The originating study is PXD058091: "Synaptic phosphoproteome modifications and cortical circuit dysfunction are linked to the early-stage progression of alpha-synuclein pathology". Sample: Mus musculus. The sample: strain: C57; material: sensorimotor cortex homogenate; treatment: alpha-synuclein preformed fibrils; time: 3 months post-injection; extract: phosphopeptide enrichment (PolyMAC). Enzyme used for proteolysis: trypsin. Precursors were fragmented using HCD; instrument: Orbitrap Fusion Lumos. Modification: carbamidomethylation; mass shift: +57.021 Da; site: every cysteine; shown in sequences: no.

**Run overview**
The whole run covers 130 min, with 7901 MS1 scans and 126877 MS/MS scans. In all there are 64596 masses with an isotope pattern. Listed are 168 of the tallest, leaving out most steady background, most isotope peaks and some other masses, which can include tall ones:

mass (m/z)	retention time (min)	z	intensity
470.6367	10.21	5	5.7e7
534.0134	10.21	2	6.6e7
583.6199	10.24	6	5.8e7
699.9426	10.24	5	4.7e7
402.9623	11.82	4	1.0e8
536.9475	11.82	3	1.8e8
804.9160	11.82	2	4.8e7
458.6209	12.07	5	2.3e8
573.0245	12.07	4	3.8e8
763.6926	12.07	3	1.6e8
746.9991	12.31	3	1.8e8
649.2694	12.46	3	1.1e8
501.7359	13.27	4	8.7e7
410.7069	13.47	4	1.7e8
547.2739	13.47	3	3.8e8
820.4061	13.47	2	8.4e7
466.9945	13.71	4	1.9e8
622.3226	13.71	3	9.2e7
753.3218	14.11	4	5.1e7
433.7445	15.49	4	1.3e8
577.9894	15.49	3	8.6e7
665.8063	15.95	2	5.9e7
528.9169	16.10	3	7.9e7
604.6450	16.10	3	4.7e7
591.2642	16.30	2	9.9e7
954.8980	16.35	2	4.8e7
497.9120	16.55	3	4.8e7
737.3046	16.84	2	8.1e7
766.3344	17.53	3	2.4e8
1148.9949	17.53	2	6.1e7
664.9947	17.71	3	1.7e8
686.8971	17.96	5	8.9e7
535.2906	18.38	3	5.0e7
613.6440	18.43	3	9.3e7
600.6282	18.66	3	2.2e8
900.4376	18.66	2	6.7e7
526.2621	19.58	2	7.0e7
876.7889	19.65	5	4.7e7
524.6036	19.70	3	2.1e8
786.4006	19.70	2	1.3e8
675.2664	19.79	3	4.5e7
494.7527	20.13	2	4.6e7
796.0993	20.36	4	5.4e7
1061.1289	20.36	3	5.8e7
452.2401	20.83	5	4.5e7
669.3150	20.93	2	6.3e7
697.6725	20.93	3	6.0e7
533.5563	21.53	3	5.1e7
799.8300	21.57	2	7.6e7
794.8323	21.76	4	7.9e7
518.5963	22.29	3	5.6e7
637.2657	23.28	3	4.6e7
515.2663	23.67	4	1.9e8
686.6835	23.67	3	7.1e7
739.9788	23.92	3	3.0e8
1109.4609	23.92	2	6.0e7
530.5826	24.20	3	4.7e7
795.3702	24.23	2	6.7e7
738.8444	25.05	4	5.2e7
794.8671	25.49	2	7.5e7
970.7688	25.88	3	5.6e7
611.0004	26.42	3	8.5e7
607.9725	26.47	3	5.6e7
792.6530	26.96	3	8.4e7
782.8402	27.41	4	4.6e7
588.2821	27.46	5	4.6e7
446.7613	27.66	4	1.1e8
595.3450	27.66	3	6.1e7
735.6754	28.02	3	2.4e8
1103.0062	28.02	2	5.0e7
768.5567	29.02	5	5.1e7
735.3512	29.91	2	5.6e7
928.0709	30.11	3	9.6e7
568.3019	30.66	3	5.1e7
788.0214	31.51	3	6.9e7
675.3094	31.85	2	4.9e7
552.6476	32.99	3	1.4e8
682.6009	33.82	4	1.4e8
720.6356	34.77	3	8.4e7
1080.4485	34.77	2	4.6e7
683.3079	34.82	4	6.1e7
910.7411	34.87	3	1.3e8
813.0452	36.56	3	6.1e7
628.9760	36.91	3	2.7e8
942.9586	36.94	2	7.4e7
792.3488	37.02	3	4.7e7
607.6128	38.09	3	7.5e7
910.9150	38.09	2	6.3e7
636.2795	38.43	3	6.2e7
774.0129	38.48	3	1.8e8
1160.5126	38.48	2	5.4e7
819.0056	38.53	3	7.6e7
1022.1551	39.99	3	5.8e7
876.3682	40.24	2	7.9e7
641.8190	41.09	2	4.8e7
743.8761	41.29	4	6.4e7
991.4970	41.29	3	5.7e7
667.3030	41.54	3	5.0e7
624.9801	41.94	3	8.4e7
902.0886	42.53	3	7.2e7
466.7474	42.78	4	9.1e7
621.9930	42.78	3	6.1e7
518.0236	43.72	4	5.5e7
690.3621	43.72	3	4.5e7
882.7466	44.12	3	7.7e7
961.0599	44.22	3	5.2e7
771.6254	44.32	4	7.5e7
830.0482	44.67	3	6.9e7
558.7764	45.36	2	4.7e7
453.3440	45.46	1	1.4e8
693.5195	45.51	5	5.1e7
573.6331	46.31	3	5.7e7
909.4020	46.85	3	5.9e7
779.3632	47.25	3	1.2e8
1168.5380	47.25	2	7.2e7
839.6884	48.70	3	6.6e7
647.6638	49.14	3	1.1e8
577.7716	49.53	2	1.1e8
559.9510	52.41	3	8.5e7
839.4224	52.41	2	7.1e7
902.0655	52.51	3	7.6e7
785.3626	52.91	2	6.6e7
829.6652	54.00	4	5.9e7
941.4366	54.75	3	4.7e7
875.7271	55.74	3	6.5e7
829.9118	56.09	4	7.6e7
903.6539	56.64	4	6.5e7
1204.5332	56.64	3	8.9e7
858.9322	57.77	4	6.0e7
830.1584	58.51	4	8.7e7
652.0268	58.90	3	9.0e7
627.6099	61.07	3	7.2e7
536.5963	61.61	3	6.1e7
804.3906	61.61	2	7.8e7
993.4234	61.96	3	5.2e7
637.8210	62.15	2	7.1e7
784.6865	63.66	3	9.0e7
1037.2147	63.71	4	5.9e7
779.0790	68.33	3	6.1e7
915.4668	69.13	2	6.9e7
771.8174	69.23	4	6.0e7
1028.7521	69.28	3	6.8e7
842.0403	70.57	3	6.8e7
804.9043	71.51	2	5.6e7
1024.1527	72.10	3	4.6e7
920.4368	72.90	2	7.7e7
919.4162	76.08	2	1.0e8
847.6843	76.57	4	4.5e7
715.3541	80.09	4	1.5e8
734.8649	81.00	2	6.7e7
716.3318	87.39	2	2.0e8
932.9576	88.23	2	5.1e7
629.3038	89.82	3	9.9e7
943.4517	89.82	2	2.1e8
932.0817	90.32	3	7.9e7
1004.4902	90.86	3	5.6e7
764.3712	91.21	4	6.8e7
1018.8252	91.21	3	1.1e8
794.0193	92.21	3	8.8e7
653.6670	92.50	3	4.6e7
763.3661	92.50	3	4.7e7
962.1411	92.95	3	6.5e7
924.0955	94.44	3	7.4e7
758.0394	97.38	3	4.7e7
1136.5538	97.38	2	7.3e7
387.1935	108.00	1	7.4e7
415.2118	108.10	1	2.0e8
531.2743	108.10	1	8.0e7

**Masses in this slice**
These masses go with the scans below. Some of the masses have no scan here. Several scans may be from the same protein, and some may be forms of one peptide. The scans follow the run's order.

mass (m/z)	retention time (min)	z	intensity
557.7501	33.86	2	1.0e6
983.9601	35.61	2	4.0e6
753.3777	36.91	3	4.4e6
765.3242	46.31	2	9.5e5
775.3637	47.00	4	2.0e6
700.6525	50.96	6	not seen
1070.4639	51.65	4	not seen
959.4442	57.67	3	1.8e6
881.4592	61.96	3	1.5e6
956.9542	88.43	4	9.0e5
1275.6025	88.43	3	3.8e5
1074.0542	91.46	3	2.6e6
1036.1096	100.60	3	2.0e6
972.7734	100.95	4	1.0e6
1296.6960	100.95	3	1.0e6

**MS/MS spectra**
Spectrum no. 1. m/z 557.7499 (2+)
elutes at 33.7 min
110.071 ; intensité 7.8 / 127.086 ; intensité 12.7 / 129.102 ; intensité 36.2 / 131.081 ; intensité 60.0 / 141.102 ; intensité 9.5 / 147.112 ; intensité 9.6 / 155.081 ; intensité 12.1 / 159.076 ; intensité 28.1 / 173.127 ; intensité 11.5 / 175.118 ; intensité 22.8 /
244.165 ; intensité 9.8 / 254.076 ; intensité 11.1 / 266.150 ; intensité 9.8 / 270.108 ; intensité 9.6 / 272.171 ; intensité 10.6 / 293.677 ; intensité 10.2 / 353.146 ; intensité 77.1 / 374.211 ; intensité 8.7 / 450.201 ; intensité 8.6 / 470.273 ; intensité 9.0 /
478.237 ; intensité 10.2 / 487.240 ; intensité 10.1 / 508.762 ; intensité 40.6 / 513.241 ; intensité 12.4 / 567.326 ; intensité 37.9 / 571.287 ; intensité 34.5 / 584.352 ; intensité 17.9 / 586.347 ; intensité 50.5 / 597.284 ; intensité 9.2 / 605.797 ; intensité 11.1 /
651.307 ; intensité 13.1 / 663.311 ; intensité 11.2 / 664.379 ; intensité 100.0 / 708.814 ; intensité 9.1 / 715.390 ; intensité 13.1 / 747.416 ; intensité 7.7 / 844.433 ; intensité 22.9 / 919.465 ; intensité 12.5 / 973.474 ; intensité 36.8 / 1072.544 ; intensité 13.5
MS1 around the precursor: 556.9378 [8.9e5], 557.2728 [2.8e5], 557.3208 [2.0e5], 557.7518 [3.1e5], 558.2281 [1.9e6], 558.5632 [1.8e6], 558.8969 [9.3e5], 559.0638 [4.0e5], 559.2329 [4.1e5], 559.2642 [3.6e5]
Marked peaks:
  664.379 y6+
  353.146 b4-H3PO4+
  508.762 precursor-H3PO4++
  567.326 y5+
  175.118 y1+
  127.086 a2+
  919.465 y9-H3PO4+
  155.081 b2+
  272.171 y2+
  270.108 b3+
  470.273 y4+
  374.211 y7-H3PO4++
  450.201 b5-H3PO4+
  747.416 y7-H3PO4+
Best match: PGDT[+79.9663]PPPTPR [near certain]
Source protein: Liprin-alpha-3 (Ppfia3, P60469)

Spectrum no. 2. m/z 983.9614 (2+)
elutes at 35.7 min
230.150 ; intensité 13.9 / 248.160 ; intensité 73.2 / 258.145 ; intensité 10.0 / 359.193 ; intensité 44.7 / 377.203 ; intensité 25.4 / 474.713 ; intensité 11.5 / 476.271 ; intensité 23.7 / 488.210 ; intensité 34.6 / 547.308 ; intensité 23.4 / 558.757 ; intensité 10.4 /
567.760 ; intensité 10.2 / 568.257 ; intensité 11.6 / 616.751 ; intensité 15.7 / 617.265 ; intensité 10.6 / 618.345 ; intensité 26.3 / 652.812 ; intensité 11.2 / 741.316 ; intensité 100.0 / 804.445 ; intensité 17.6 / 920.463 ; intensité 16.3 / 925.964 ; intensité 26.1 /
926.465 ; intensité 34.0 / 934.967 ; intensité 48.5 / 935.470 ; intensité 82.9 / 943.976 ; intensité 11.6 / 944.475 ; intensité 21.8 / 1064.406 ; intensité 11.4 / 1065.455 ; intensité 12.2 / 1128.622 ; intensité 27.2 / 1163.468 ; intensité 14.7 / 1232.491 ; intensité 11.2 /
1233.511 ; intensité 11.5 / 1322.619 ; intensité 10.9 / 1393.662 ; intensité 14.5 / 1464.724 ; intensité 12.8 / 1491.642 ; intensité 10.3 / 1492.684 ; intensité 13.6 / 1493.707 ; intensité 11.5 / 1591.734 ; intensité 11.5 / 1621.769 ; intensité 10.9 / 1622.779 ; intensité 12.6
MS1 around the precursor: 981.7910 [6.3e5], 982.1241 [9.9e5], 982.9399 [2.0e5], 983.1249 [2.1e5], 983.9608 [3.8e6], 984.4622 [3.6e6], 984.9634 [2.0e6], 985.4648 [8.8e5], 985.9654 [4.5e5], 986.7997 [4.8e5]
Marked peaks:
  741.316 b7-H3PO4+
  935.470 precursor-H3PO4++ iso1
  248.160 y2+
  934.967 precursor-H3PO4++
  359.193 y3-H2O+
  488.210 b4+
  1128.622 y11+
  618.345 y6+
  377.203 y3+
  476.271 y4+
  547.308 y5+
  804.445 y8+
  616.751 b11-H2O++
  1163.468 b10+
  1393.662 b14-H3PO4+
  230.150 y2-H2O+
  1622.779 b16-H3PO4+ iso1
  1064.406 b9+
  1232.491 b11-H2O+
  1621.769 b16-H3PO4+
  1491.642 b14+
  258.145 internal SVA
Best match: SEDRPSS[+79.9663]PQVSVAAVETK [likely]; SEDRPS[+79.9663]SPQVSVAAVETK [long shot]
Source protein: TP53-binding protein 1 (Tp53bp1, P70399)

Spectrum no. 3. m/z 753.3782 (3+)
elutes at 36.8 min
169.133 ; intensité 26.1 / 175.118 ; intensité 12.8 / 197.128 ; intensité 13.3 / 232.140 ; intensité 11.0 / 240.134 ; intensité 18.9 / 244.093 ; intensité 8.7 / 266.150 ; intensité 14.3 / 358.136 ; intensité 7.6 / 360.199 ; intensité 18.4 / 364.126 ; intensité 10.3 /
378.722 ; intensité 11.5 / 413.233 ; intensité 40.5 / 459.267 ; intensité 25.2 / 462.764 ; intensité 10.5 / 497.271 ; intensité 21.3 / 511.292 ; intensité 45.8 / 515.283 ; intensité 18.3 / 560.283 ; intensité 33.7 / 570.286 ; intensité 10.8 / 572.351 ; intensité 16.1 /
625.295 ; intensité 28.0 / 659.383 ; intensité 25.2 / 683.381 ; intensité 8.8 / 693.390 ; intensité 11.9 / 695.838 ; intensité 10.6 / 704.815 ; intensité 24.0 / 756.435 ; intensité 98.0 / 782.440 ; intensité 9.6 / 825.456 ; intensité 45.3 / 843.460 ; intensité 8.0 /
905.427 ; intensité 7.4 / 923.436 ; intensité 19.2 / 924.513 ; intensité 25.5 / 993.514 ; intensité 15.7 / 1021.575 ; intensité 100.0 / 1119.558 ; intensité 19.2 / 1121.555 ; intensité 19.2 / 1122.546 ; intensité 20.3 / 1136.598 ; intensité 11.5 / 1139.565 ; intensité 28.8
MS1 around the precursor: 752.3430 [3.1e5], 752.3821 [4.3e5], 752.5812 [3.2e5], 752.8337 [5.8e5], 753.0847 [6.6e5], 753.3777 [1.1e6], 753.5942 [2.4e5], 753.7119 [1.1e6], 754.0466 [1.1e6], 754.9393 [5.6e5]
Marked peaks:
  1021.575 y10-H3PO4+
  756.435 y7+
  511.292 y10-H3PO4++
  825.456 y8-H3PO4+
  413.233 y8-H3PO4++
  560.283 y10++
  1139.565 b10+
  625.295 internal PVANQD
  169.133 internal PV-CO
  924.513 y9-H3PO4+
  459.267 y4+
  659.383 y6+
  497.271 b4-H2O+
  1122.546 b10-NH3+
  923.436 y8+
  1119.558 y10+
  1121.555 b10-H2O+
  240.134 b2-H2O+
  360.199 y3+
  515.283 b4+
  572.351 y5+
  993.514 b19-H3PO4++
  197.128 internal PV
  175.118 y1+
  693.390 b6-H2O+
  1136.598 y11-H3PO4+
  378.722 y7++
  232.140 y2+
  570.286 b10++
  462.764 y9-H3PO4++
  364.126 internal PVS[+79.9663]
  782.440 b7+
  244.093 internal QD
  358.136 internal NQD
  905.427 y8-H2O+
Best match: EKKEPVANQDPVS[+79.9663]PSLVQGR [near certain]
Source protein: Muscarinic acetylcholine receptor M2 (Chrm2, Q9ERZ4)

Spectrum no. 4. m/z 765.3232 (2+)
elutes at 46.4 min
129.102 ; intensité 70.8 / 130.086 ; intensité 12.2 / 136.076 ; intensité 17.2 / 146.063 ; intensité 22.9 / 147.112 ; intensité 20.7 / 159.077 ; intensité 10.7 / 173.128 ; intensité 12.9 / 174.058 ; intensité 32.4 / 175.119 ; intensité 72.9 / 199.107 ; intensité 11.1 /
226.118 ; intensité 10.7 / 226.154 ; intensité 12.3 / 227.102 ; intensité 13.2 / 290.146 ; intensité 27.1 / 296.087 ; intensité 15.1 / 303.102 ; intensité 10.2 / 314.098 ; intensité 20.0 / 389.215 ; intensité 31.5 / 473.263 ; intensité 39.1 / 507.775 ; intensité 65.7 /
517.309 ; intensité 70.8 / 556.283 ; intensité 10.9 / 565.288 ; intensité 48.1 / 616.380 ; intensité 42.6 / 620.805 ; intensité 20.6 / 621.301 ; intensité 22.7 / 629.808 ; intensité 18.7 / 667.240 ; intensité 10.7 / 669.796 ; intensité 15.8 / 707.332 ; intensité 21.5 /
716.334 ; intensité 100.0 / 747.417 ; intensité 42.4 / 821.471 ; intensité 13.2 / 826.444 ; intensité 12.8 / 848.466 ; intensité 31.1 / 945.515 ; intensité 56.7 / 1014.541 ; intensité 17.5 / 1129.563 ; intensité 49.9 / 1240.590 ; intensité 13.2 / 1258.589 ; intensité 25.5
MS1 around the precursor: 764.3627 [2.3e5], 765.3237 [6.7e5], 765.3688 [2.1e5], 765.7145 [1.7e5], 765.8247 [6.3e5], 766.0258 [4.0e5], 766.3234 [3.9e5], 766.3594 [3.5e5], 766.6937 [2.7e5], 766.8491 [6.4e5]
Marked peaks:
  716.334 precursor-H3PO4++
  175.119 y1+
  517.309 y4+
  507.775 y9-H3PO4++
  945.515 y8+
  1129.563 y10-H3PO4+
  565.288 y10-H3PO4++
  616.380 y5+
  747.417 y6+
  473.263 y8++
  174.058 b1+
  389.215 y3+
  848.466 y7+
  290.146 y2+
  146.063 a1+
  629.808 y11-H3PO4++
  1014.541 y9-H3PO4+
  669.796 y11-H2O++
  199.107 internal PT
  303.102 b2+
Best match: [+42.0106]-MEDS[+79.9663]PTMVKVDR [near certain]
Source protein: Urea transporter 1 (Slc14a1, Q8VHL0)

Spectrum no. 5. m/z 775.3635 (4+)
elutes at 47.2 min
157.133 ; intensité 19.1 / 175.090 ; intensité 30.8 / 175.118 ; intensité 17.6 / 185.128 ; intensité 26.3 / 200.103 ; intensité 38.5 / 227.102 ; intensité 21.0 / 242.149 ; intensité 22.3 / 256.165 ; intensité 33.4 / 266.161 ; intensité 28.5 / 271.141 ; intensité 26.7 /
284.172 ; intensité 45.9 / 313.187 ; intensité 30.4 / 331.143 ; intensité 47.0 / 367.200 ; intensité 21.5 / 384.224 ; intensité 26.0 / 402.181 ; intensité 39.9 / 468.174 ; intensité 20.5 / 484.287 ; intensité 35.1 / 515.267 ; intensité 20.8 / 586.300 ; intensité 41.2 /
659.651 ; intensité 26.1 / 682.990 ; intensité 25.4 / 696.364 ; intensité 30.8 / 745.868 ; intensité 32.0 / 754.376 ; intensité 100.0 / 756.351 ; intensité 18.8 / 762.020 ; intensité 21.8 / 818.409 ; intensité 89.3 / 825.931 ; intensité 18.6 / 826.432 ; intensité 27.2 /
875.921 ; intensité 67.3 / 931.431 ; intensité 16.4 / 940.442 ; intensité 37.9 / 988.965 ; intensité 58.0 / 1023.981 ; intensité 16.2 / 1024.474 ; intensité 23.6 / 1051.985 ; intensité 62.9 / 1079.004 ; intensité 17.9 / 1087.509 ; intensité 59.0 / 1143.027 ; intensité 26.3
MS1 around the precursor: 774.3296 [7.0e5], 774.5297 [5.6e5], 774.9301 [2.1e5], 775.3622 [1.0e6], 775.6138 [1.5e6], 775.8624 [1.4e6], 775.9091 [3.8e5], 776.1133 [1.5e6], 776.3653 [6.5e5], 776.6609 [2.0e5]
Marked peaks:
  754.376 y14++
  818.409 y16++
  875.921 y17++
  1051.985 y21-H3PO4++
  1087.509 y22-H3PO4++
  988.965 y19++
  331.143 b3+
  284.172 y2+
  586.300 b6+
  402.181 b4+
  200.103 internal AQ
  940.442 y18++
  484.287 y4+
  256.165 internal ALA
  745.868 y14-NH3++
  696.364 y6+
  175.090 a2+
  313.187 internal QAL
  266.161 y2-H2O+
  271.141 internal AQA
  185.128 internal AL
  659.651 y19+++
  384.224 internal AQAL
  242.149 internal LQ
  227.102 internal PE
  515.267 b5+
  157.133 internal AL-CO
  931.431 y18-H2O++
Best match: MAQALALQAGS[+79.9663]PEDGAPPRGSESTPDSLHK [very likely]
Source protein: Liprin-alpha-3 (Ppfia3, P60469)

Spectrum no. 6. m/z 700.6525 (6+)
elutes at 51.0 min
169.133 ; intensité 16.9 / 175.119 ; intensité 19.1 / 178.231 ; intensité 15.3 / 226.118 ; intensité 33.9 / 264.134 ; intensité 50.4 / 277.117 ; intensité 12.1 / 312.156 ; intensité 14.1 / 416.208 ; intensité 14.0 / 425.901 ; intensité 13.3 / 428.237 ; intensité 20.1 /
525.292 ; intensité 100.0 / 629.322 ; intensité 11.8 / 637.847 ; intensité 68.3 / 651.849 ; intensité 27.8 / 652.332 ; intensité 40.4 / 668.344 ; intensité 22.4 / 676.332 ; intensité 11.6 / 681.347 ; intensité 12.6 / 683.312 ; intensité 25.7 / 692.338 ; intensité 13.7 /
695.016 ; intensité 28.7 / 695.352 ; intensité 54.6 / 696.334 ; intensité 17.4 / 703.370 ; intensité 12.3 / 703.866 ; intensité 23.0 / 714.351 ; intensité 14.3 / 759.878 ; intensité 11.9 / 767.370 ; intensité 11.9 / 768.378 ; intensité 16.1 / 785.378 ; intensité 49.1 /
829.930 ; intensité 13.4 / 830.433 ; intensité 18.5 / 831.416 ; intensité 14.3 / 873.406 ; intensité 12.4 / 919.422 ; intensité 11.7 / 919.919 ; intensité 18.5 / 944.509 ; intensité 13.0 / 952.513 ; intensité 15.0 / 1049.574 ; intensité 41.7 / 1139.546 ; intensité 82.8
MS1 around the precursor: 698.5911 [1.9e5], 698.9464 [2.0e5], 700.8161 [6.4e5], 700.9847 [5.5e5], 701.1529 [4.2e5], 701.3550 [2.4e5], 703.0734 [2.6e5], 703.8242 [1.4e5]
Marked peaks:
  525.292 y9++
  637.847 y11++
  785.378 b9+
  1049.574 y9+
  428.237 y7++
  175.119 y1+
  696.334 b8-H2O+
  952.513 y8+
  312.156 internal PVD
  703.370 y12++
  767.370 b9-H2O+
Best match: GSGEKPASAPVDDTESLHS[+79.9663]QGEEEFEMPQPPHGHVLHR [long shot]; GSGEKPASAPVDDTES[+79.9663]LHSQGEEEFEMPQPPHGHVLHR [long shot]; GSGEKPASAPVDDT[+79.9663]ESLHSQGEEEFEMPQPPHGHVLHR [long shot]
Source protein: TP53-binding protein 1 (Tp53bp1, P70399), if the peptide is right

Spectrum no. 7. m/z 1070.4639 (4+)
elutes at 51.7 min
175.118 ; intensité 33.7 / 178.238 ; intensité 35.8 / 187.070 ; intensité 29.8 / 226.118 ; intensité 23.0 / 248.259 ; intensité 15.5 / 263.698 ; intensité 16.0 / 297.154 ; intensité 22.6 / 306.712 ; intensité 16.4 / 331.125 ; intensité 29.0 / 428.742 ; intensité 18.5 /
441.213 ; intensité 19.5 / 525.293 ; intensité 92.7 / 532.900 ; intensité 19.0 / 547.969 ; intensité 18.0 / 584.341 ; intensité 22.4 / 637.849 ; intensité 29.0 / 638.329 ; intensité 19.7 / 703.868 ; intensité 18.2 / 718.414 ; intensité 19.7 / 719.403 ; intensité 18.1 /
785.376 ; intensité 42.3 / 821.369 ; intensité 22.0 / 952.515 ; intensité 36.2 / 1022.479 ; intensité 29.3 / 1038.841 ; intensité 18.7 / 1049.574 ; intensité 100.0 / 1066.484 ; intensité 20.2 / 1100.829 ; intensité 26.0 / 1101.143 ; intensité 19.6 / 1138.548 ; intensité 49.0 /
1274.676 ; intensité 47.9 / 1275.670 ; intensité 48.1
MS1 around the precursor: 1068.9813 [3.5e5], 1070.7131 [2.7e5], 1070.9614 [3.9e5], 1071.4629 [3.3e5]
Marked peaks:
  1049.574 y9+
  525.293 y9++
  1275.670 y11+ iso1
  1274.676 y11+
  785.376 b9+
  952.515 y8+
  175.118 y1+
  187.070 internal GE
  331.125 b4+
  637.849 y11++
  226.118 internal PQ
  718.414 y6+
  441.213 b5-H2O+
Best match: GSGEKPASAPVDDTES[+79.9663]LHS[+79.9663]QGEEEFEMPQPPHGHVLHR [long shot]; GSGEKPASAPVDDT[+79.9663]ESLHS[+79.9663]QGEEEFEMPQPPHGHVLHR [long shot]; GSGEKPASAPVDDT[+79.9663]ES[+79.9663]LHSQGEEEFEMPQPPHGHVLHR [long shot]
Source protein: TP53-binding protein 1 (Tp53bp1, P70399), if the peptide is right

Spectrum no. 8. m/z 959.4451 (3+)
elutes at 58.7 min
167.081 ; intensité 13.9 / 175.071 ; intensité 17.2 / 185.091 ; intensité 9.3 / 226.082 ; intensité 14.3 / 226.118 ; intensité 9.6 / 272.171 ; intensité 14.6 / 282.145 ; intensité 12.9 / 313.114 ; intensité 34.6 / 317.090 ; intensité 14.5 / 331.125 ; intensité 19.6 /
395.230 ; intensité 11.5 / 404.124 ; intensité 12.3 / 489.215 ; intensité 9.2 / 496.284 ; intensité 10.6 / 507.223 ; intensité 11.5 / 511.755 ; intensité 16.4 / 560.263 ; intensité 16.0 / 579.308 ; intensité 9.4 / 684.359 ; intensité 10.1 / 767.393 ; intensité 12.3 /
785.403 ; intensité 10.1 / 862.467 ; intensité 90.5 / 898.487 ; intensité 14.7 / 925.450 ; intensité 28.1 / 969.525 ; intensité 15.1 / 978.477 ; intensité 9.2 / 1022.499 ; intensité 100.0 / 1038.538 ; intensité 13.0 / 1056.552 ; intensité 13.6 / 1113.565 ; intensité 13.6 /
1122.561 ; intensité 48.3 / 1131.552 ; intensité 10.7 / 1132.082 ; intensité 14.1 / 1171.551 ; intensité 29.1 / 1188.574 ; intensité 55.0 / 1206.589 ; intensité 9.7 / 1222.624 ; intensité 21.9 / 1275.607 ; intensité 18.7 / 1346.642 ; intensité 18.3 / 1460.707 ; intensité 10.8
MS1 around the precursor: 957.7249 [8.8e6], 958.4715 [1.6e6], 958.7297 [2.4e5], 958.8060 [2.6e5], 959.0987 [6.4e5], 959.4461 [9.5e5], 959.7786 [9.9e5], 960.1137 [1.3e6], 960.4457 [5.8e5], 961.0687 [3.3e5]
Marked peaks:
  1022.499 y10+
  1188.574 y12-H3PO4+
  1122.561 y23-H3PO4++
  1171.551 y23++
  925.450 y9+
  1222.624 y25-H3PO4++
  1275.607 y13-H3PO4+
  1346.642 y14-H3PO4+
  175.071 b2+
  511.755 y10++
  272.171 y2+
  317.090 b3-H2O+
  167.081 internal PS-H2O
  282.145 internal PPS
  404.124 b4-H2O+
  395.230 internal SLPP
  185.091 internal PS
Best match: SSCSLPPSLTTSTLASPS[+79.9663]PPSSGHSTPR [likely]; SSCSLPPSLTTSTLAS[+79.9663]PSPPSSGHSTPR [long shot]
Source protein: Liprin-alpha-3 (Ppfia3, P60469)

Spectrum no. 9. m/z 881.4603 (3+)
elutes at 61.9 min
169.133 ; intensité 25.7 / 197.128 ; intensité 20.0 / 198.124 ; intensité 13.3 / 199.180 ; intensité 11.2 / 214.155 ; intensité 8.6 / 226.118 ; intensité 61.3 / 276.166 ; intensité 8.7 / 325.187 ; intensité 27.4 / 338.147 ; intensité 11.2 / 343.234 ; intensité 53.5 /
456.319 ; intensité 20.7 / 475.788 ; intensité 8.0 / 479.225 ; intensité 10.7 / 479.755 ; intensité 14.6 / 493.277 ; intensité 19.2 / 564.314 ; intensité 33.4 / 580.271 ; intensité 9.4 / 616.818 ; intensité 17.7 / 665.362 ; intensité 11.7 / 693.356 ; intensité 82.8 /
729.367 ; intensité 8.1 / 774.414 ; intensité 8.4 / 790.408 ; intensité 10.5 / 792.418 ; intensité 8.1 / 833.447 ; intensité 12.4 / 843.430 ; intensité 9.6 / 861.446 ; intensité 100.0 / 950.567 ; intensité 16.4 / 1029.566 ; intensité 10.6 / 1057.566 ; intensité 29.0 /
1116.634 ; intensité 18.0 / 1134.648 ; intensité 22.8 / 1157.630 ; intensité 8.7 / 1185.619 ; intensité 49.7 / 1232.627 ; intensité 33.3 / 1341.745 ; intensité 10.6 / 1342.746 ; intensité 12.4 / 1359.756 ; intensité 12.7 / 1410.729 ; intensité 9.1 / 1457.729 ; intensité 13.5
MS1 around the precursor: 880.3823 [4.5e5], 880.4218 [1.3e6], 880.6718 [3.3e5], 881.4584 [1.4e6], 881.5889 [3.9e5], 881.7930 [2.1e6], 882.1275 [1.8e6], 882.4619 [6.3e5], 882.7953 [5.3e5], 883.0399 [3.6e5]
Marked peaks:
  861.446 b8+
  693.356 b6+
  226.118 internal QP
  343.234 y3+
  1185.619 b11+
  564.314 b5+
  1232.627 y11+
  1057.566 b10+
  325.187 internal PVQ
  169.133 internal PV-CO
  1134.648 y11-H3PO4+
  456.319 y4+
  197.128 internal PV
  493.277 b4+
  616.818 y11++
  950.567 y9-H3PO4+
  479.755 b9++
  1457.729 y13+
  198.124 internal QP-CO
  1359.756 y13-H3PO4+
  833.447 a8+
  665.362 a6+
  338.147 internal EHA
  199.180 a2+
  1029.566 a10+
  790.408 b7+
  843.430 b8-H2O+
  1410.729 b13+
  1157.630 a11+
  729.367 y13++
  475.788 y9-H3PO4++
Best match: LLEHAEPAPVQPQPSS[+79.9663]PQTVLPVK [very likely]; LLEHAEPAPVQPQPSSPQT[+79.9663]VLPVK [long shot]
Source protein: Ubiquitin-protein ligase E3B (Ube3b, Q9ES34)

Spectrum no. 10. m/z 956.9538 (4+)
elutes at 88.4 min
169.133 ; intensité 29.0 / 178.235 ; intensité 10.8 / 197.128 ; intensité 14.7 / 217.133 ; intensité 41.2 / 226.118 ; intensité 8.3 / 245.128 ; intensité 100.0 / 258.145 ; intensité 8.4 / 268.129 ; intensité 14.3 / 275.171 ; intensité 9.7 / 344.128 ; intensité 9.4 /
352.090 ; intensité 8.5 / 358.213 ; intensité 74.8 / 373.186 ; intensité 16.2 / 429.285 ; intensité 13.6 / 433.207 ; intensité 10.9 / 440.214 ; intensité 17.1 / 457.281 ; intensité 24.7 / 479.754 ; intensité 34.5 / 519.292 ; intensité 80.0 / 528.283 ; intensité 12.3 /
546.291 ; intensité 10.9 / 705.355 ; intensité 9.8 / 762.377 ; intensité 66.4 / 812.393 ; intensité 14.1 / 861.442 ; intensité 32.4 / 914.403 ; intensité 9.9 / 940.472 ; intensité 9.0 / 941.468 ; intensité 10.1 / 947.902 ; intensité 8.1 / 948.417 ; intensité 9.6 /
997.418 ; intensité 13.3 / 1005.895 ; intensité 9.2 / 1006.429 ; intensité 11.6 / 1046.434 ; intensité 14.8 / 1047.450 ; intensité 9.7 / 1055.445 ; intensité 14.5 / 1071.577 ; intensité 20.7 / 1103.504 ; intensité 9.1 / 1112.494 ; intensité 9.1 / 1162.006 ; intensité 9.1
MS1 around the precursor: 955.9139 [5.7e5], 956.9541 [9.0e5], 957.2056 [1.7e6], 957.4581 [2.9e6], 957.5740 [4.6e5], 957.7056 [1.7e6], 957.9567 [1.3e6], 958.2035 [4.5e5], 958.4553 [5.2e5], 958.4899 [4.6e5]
Marked peaks:
  245.128 internal PF
  519.292 y4+
  358.213 internal PFI
  762.377 y7+
  217.133 internal PF-CO
  479.754 y9++
  861.442 y8+
  169.133 internal VP-CO
  457.281 internal PFIV
  1071.577 y10+
  440.214 internal PVGGE
  373.186 internal PFQ
  197.128 internal VP
  268.129 b3-H2O+
  528.283 b5-H2O+
  433.207 b4+
  546.291 b5+
  941.468 y9-NH3+
  705.355 y6+
  275.171 y2+
  344.128 internal PMD
  352.090 internal PSS[+79.9663]
  258.145 a3+
Best match: STPFIVPSS[+79.9663]PTEQGGRKDEPMDMSVIPVGGEPFQK [toss-up]; STPFIVPS[+79.9663]SPTEQGGRKDEPMDMSVIPVGGEPFQK [long shot]; STPFIVPSSPTEQGGRKDEPMDMS[+79.9663]VIPVGGEPFQK [long shot]; STPFIVPSSPT[+79.9663]EQGGRKDEPMDMSVIPVGGEPFQK [long shot]
Source protein: TP53-binding protein 1 (Tp53bp1, P70399)

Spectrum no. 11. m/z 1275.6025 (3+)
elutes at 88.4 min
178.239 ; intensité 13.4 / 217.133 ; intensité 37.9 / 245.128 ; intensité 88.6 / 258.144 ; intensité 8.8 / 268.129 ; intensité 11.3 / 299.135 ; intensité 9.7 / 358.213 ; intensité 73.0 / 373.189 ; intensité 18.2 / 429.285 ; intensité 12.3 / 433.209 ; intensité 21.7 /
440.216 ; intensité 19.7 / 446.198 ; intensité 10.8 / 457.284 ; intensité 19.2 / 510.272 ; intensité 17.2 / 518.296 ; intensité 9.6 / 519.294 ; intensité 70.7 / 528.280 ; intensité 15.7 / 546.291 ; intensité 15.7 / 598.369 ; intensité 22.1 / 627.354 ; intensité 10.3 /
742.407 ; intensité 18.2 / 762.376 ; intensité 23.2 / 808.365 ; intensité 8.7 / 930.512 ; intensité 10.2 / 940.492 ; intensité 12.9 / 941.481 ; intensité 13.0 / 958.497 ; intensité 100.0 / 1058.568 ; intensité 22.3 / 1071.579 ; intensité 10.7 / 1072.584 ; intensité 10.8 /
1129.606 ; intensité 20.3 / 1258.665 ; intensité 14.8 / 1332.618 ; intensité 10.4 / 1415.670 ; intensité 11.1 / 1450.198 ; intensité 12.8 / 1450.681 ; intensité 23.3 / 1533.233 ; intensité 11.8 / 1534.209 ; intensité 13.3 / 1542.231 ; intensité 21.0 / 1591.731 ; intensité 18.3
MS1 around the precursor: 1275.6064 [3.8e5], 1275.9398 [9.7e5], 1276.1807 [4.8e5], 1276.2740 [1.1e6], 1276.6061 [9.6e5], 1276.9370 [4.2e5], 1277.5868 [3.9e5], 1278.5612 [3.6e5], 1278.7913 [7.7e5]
Marked peaks:
  958.497 y9+
  358.213 internal PFI
  519.294 y4+
  1450.681 y13-H2O+
  762.376 y7+
  433.209 b4+
  440.216 internal PVGGE
  742.407 b7+
  373.189 internal PFQ
  546.291 b5+
  528.280 b5-H2O+
  941.481 y9-NH3+
  940.492 y9-H2O+
  268.129 b3-H2O+
  1072.584 y10+ iso1
  1071.579 y10+
  627.354 b6-H2O+
  518.296 a5+
  258.144 a3+
Best match: STPFIVPSSPTEQGGRKDEPMDMS[+79.9663]VIPVGGEPFQK [long shot]; STPFIVPSS[+79.9663]PTEQGGRKDEPMDMSVIPVGGEPFQK [long shot]; STPFIVPS[+79.9663]SPTEQGGRKDEPMDMSVIPVGGEPFQK [long shot]
Source protein: TP53-binding protein 1 (Tp53bp1, P70399), if the peptide is right

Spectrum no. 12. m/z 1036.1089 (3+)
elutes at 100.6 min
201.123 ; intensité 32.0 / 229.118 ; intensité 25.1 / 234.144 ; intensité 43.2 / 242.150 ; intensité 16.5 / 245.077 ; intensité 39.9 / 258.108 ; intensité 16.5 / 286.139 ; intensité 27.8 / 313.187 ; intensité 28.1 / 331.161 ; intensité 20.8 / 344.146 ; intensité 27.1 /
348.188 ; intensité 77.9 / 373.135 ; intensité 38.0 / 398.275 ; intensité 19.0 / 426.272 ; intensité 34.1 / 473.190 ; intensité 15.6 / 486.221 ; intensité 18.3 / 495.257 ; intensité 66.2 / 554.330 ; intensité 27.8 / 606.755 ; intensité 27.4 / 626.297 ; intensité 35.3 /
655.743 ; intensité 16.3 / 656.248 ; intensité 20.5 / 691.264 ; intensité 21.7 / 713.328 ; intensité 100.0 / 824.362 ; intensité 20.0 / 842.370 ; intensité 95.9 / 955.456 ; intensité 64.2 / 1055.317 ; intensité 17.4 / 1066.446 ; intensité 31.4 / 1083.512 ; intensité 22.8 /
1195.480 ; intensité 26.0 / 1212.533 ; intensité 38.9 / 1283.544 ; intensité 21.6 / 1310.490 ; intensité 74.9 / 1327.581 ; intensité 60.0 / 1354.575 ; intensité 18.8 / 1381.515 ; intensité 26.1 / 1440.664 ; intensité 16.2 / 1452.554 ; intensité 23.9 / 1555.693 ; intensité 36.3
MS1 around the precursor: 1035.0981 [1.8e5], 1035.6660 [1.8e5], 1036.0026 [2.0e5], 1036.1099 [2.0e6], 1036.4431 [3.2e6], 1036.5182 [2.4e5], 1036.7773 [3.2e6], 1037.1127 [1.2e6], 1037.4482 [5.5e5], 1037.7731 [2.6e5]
Marked peaks:
  713.328 y6+
  842.370 y7+
  348.188 y3+
  1310.490 b12+
  495.257 y4+
  955.456 y8+
  1327.581 y11+
  234.144 y2+
  245.077 internal DE
  373.135 internal DEQ
  1555.693 y13+
  626.297 y5+
  426.272 b5+
  201.123 internal DI-CO
  313.187 b4+
  554.330 b6+
  286.139 internal AVD
  344.146 internal DID
  1381.515 b13+
  229.118 internal DI
  1452.554 b14+
  1083.512 y9+
  1283.544 b13-H3PO4+
  331.161 y3-NH3+
  824.362 y7-H2O+
  398.275 a5+
  1354.575 b14-H3PO4+
  486.221 internal IDEQ
  242.150 internal LQ
  258.108 internal EQ
  1440.664 y12+
  473.190 internal DIDE
Best match: AALGLQDS[+79.9663]DDEDAAVDIDEQIESMFNSK [near certain]
Source protein: Probable ATP-dependent RNA helicase DDX46 (Ddx46, Q569Z5)

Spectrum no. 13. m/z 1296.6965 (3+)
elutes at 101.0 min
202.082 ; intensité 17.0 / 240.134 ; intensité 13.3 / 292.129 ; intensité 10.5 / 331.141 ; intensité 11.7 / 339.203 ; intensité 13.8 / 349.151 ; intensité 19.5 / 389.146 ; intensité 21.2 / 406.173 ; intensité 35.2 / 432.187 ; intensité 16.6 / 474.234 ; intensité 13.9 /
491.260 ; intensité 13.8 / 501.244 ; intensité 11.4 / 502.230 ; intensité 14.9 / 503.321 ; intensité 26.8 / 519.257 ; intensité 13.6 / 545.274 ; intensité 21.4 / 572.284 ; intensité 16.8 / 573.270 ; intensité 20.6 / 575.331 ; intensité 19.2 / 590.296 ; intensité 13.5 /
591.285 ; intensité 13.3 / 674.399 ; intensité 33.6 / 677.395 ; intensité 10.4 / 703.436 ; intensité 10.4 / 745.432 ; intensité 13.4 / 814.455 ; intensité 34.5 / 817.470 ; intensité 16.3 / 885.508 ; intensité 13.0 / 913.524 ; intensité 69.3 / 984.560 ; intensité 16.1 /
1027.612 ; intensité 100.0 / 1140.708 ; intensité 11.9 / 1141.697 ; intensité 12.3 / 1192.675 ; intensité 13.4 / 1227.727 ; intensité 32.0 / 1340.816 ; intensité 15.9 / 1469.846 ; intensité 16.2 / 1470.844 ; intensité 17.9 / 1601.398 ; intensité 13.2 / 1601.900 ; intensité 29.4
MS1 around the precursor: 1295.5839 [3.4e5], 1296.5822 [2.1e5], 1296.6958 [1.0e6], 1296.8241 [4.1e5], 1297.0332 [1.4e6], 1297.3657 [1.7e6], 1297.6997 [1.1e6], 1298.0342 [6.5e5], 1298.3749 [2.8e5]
Marked peaks:
  1027.612 y10+
  913.524 y9-NH3+
  406.173 b4+
  674.399 internal PLQVHV
  1227.727 y12+
  1601.900 y30++ iso1
  503.321 y5+
  389.146 b4-NH3+
  573.270 b6-NH3+
  349.151 b3+
  575.331 internal PLQVH
  1470.844 y14+ iso1
  202.082 b2+
  572.284 b6-H2O+
  817.470 y8+
  1469.846 y14+
  1340.816 y13+
  502.230 b5-NH3+
  339.203 internal PLQ
  491.260 a5+
  519.257 b5+
  590.296 b6+
  240.134 internal APA
  1601.398 y30++
  1140.708 y11+
  331.141 b3-H2O+
  501.244 b5-H2O+
  292.129 internal SFG
  703.436 y7+
Best match: NSFGLAPAAPLQVHVPLS[+79.9663]PNQTVEISLPLNTVGSVLK [likely]; NSFGLAPAAPLQVHVPLSPNQT[+79.9663]VEISLPLNTVGSVLK [long shot]
Source protein: AP-1 complex subunit beta-1 (Ap1b1, O35643)

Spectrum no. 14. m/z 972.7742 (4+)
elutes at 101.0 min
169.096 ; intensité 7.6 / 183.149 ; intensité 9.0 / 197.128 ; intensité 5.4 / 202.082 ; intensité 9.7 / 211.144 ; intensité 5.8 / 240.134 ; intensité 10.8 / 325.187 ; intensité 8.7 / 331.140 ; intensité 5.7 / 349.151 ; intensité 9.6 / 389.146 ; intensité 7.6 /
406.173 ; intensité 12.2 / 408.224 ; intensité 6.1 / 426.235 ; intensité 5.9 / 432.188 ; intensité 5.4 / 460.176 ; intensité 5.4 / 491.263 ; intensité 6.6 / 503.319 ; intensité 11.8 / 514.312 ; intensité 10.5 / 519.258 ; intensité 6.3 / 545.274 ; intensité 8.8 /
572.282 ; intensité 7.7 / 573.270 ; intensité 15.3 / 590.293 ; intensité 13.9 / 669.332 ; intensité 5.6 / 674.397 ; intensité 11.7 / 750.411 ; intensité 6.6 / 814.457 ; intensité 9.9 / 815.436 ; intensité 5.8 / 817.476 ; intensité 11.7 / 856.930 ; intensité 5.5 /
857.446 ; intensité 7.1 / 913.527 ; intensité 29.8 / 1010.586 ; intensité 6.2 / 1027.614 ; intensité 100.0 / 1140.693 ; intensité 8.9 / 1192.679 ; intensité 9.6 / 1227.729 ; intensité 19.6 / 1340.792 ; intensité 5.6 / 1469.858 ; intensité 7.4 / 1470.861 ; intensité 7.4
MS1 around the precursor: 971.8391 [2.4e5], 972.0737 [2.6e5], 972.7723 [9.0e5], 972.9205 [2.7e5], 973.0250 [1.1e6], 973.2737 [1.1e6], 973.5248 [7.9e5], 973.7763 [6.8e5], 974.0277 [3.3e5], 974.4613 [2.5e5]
Marked peaks:
  1027.614 y10+
  913.527 y9-NH3+
  1227.729 y12+
  573.270 b6-NH3+
  590.293 b6+
  406.173 b4+
  503.319 y5+
  817.476 y8+
  674.397 internal PLQVHV
  240.134 internal APA
  514.312 y10++
  202.082 b2+
  349.151 b3+
  183.149 internal PL-CO
  1140.693 y11+
  325.187 internal PLN
  572.282 b6-H2O+
  389.146 b4-NH3+
  169.096 internal AP
  1469.858 y14+
  1470.861 y14+ iso1
  491.263 a5+
  519.258 b5+
  1010.586 y10-NH3+
  426.235 internal PLNT
  211.144 internal PL
  331.140 b3-H2O+
  669.332 b7-H2O+
  197.128 internal VP
Best match: NSFGLAPAAPLQVHVPLS[+79.9663]PNQTVEISLPLNTVGSVLK [likely]; NSFGLAPAAPLQVHVPLSPNQT[+79.9663]VEISLPLNTVGSVLK [long shot]
Source protein: AP-1 complex subunit beta-1 (Ap1b1, O35643)

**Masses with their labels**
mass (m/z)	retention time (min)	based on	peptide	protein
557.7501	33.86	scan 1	PGDT[+79.9663]PPPTPR	Ppfia3
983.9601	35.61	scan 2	SEDRPSS[+79.9663]PQVSVAAVETK (site uncertain)	Tp53bp1
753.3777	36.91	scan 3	EKKEPVANQDPVS[+79.9663]PSLVQGR	Chrm2
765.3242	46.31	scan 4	[+42.0106]-MEDS[+79.9663]PTMVKVDR	Slc14a1
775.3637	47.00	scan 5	MAQALALQAGS[+79.9663]PEDGAPPRGSESTPDSLHK	Ppfia3
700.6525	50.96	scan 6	GSGEKPASAPVDDTESLHS[+79.9663]QGEEEFEMPQPPHGHVLHR (only a guess)	Tp53bp1, if the peptide is right
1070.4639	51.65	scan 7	GSGEKPASAPVDDTES[+79.9663]LHS[+79.9663]QGEEEFEMPQPPHGHVLHR (only a guess)	Tp53bp1, if the peptide is right
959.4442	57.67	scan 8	SSCSLPPSLTTSTLASPS[+79.9663]PPSSGHSTPR (site uncertain)	Ppfia3
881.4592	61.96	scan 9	LLEHAEPAPVQPQPSS[+79.9663]PQTVLPVK (site uncertain)	Ube3b
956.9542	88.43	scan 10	STPFIVPSS[+79.9663]PTEQGGRKDEPMDMSVIPVGGEPFQK (site uncertain)	Tp53bp1
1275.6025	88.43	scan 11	STPFIVPSSPTEQGGRKDEPMDMS[+79.9663]VIPVGGEPFQK (only a guess)	Tp53bp1, if the peptide is right
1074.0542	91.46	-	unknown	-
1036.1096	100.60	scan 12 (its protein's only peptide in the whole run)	AALGLQDS[+79.9663]DDEDAAVDIDEQIESMFNSK	Ddx46 (rests on one peptide)
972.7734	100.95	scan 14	NSFGLAPAAPLQVHVPLS[+79.9663]PNQTVEISLPLNTVGSVLK (site uncertain)	Ap1b1
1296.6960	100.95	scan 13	NSFGLAPAAPLQVHVPLS[+79.9663]PNQTVEISLPLNTVGSVLK (site uncertain)	Ap1b1

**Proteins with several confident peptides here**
- Scans 1, 5 and 8: 3 peptides of Liprin-alpha-3 (Ppfia3, P60469). These scans cover residues 651-678, 711-720 and 727-756 of its 1194 residues.
- Scans 2 and 10: 2 peptides of TP53-binding protein 1 (Tp53bp1, P70399). These scans cover residues 262-279 and 374-408 of its 1969 residues. Scans 6, 7 and 11 may belong here too.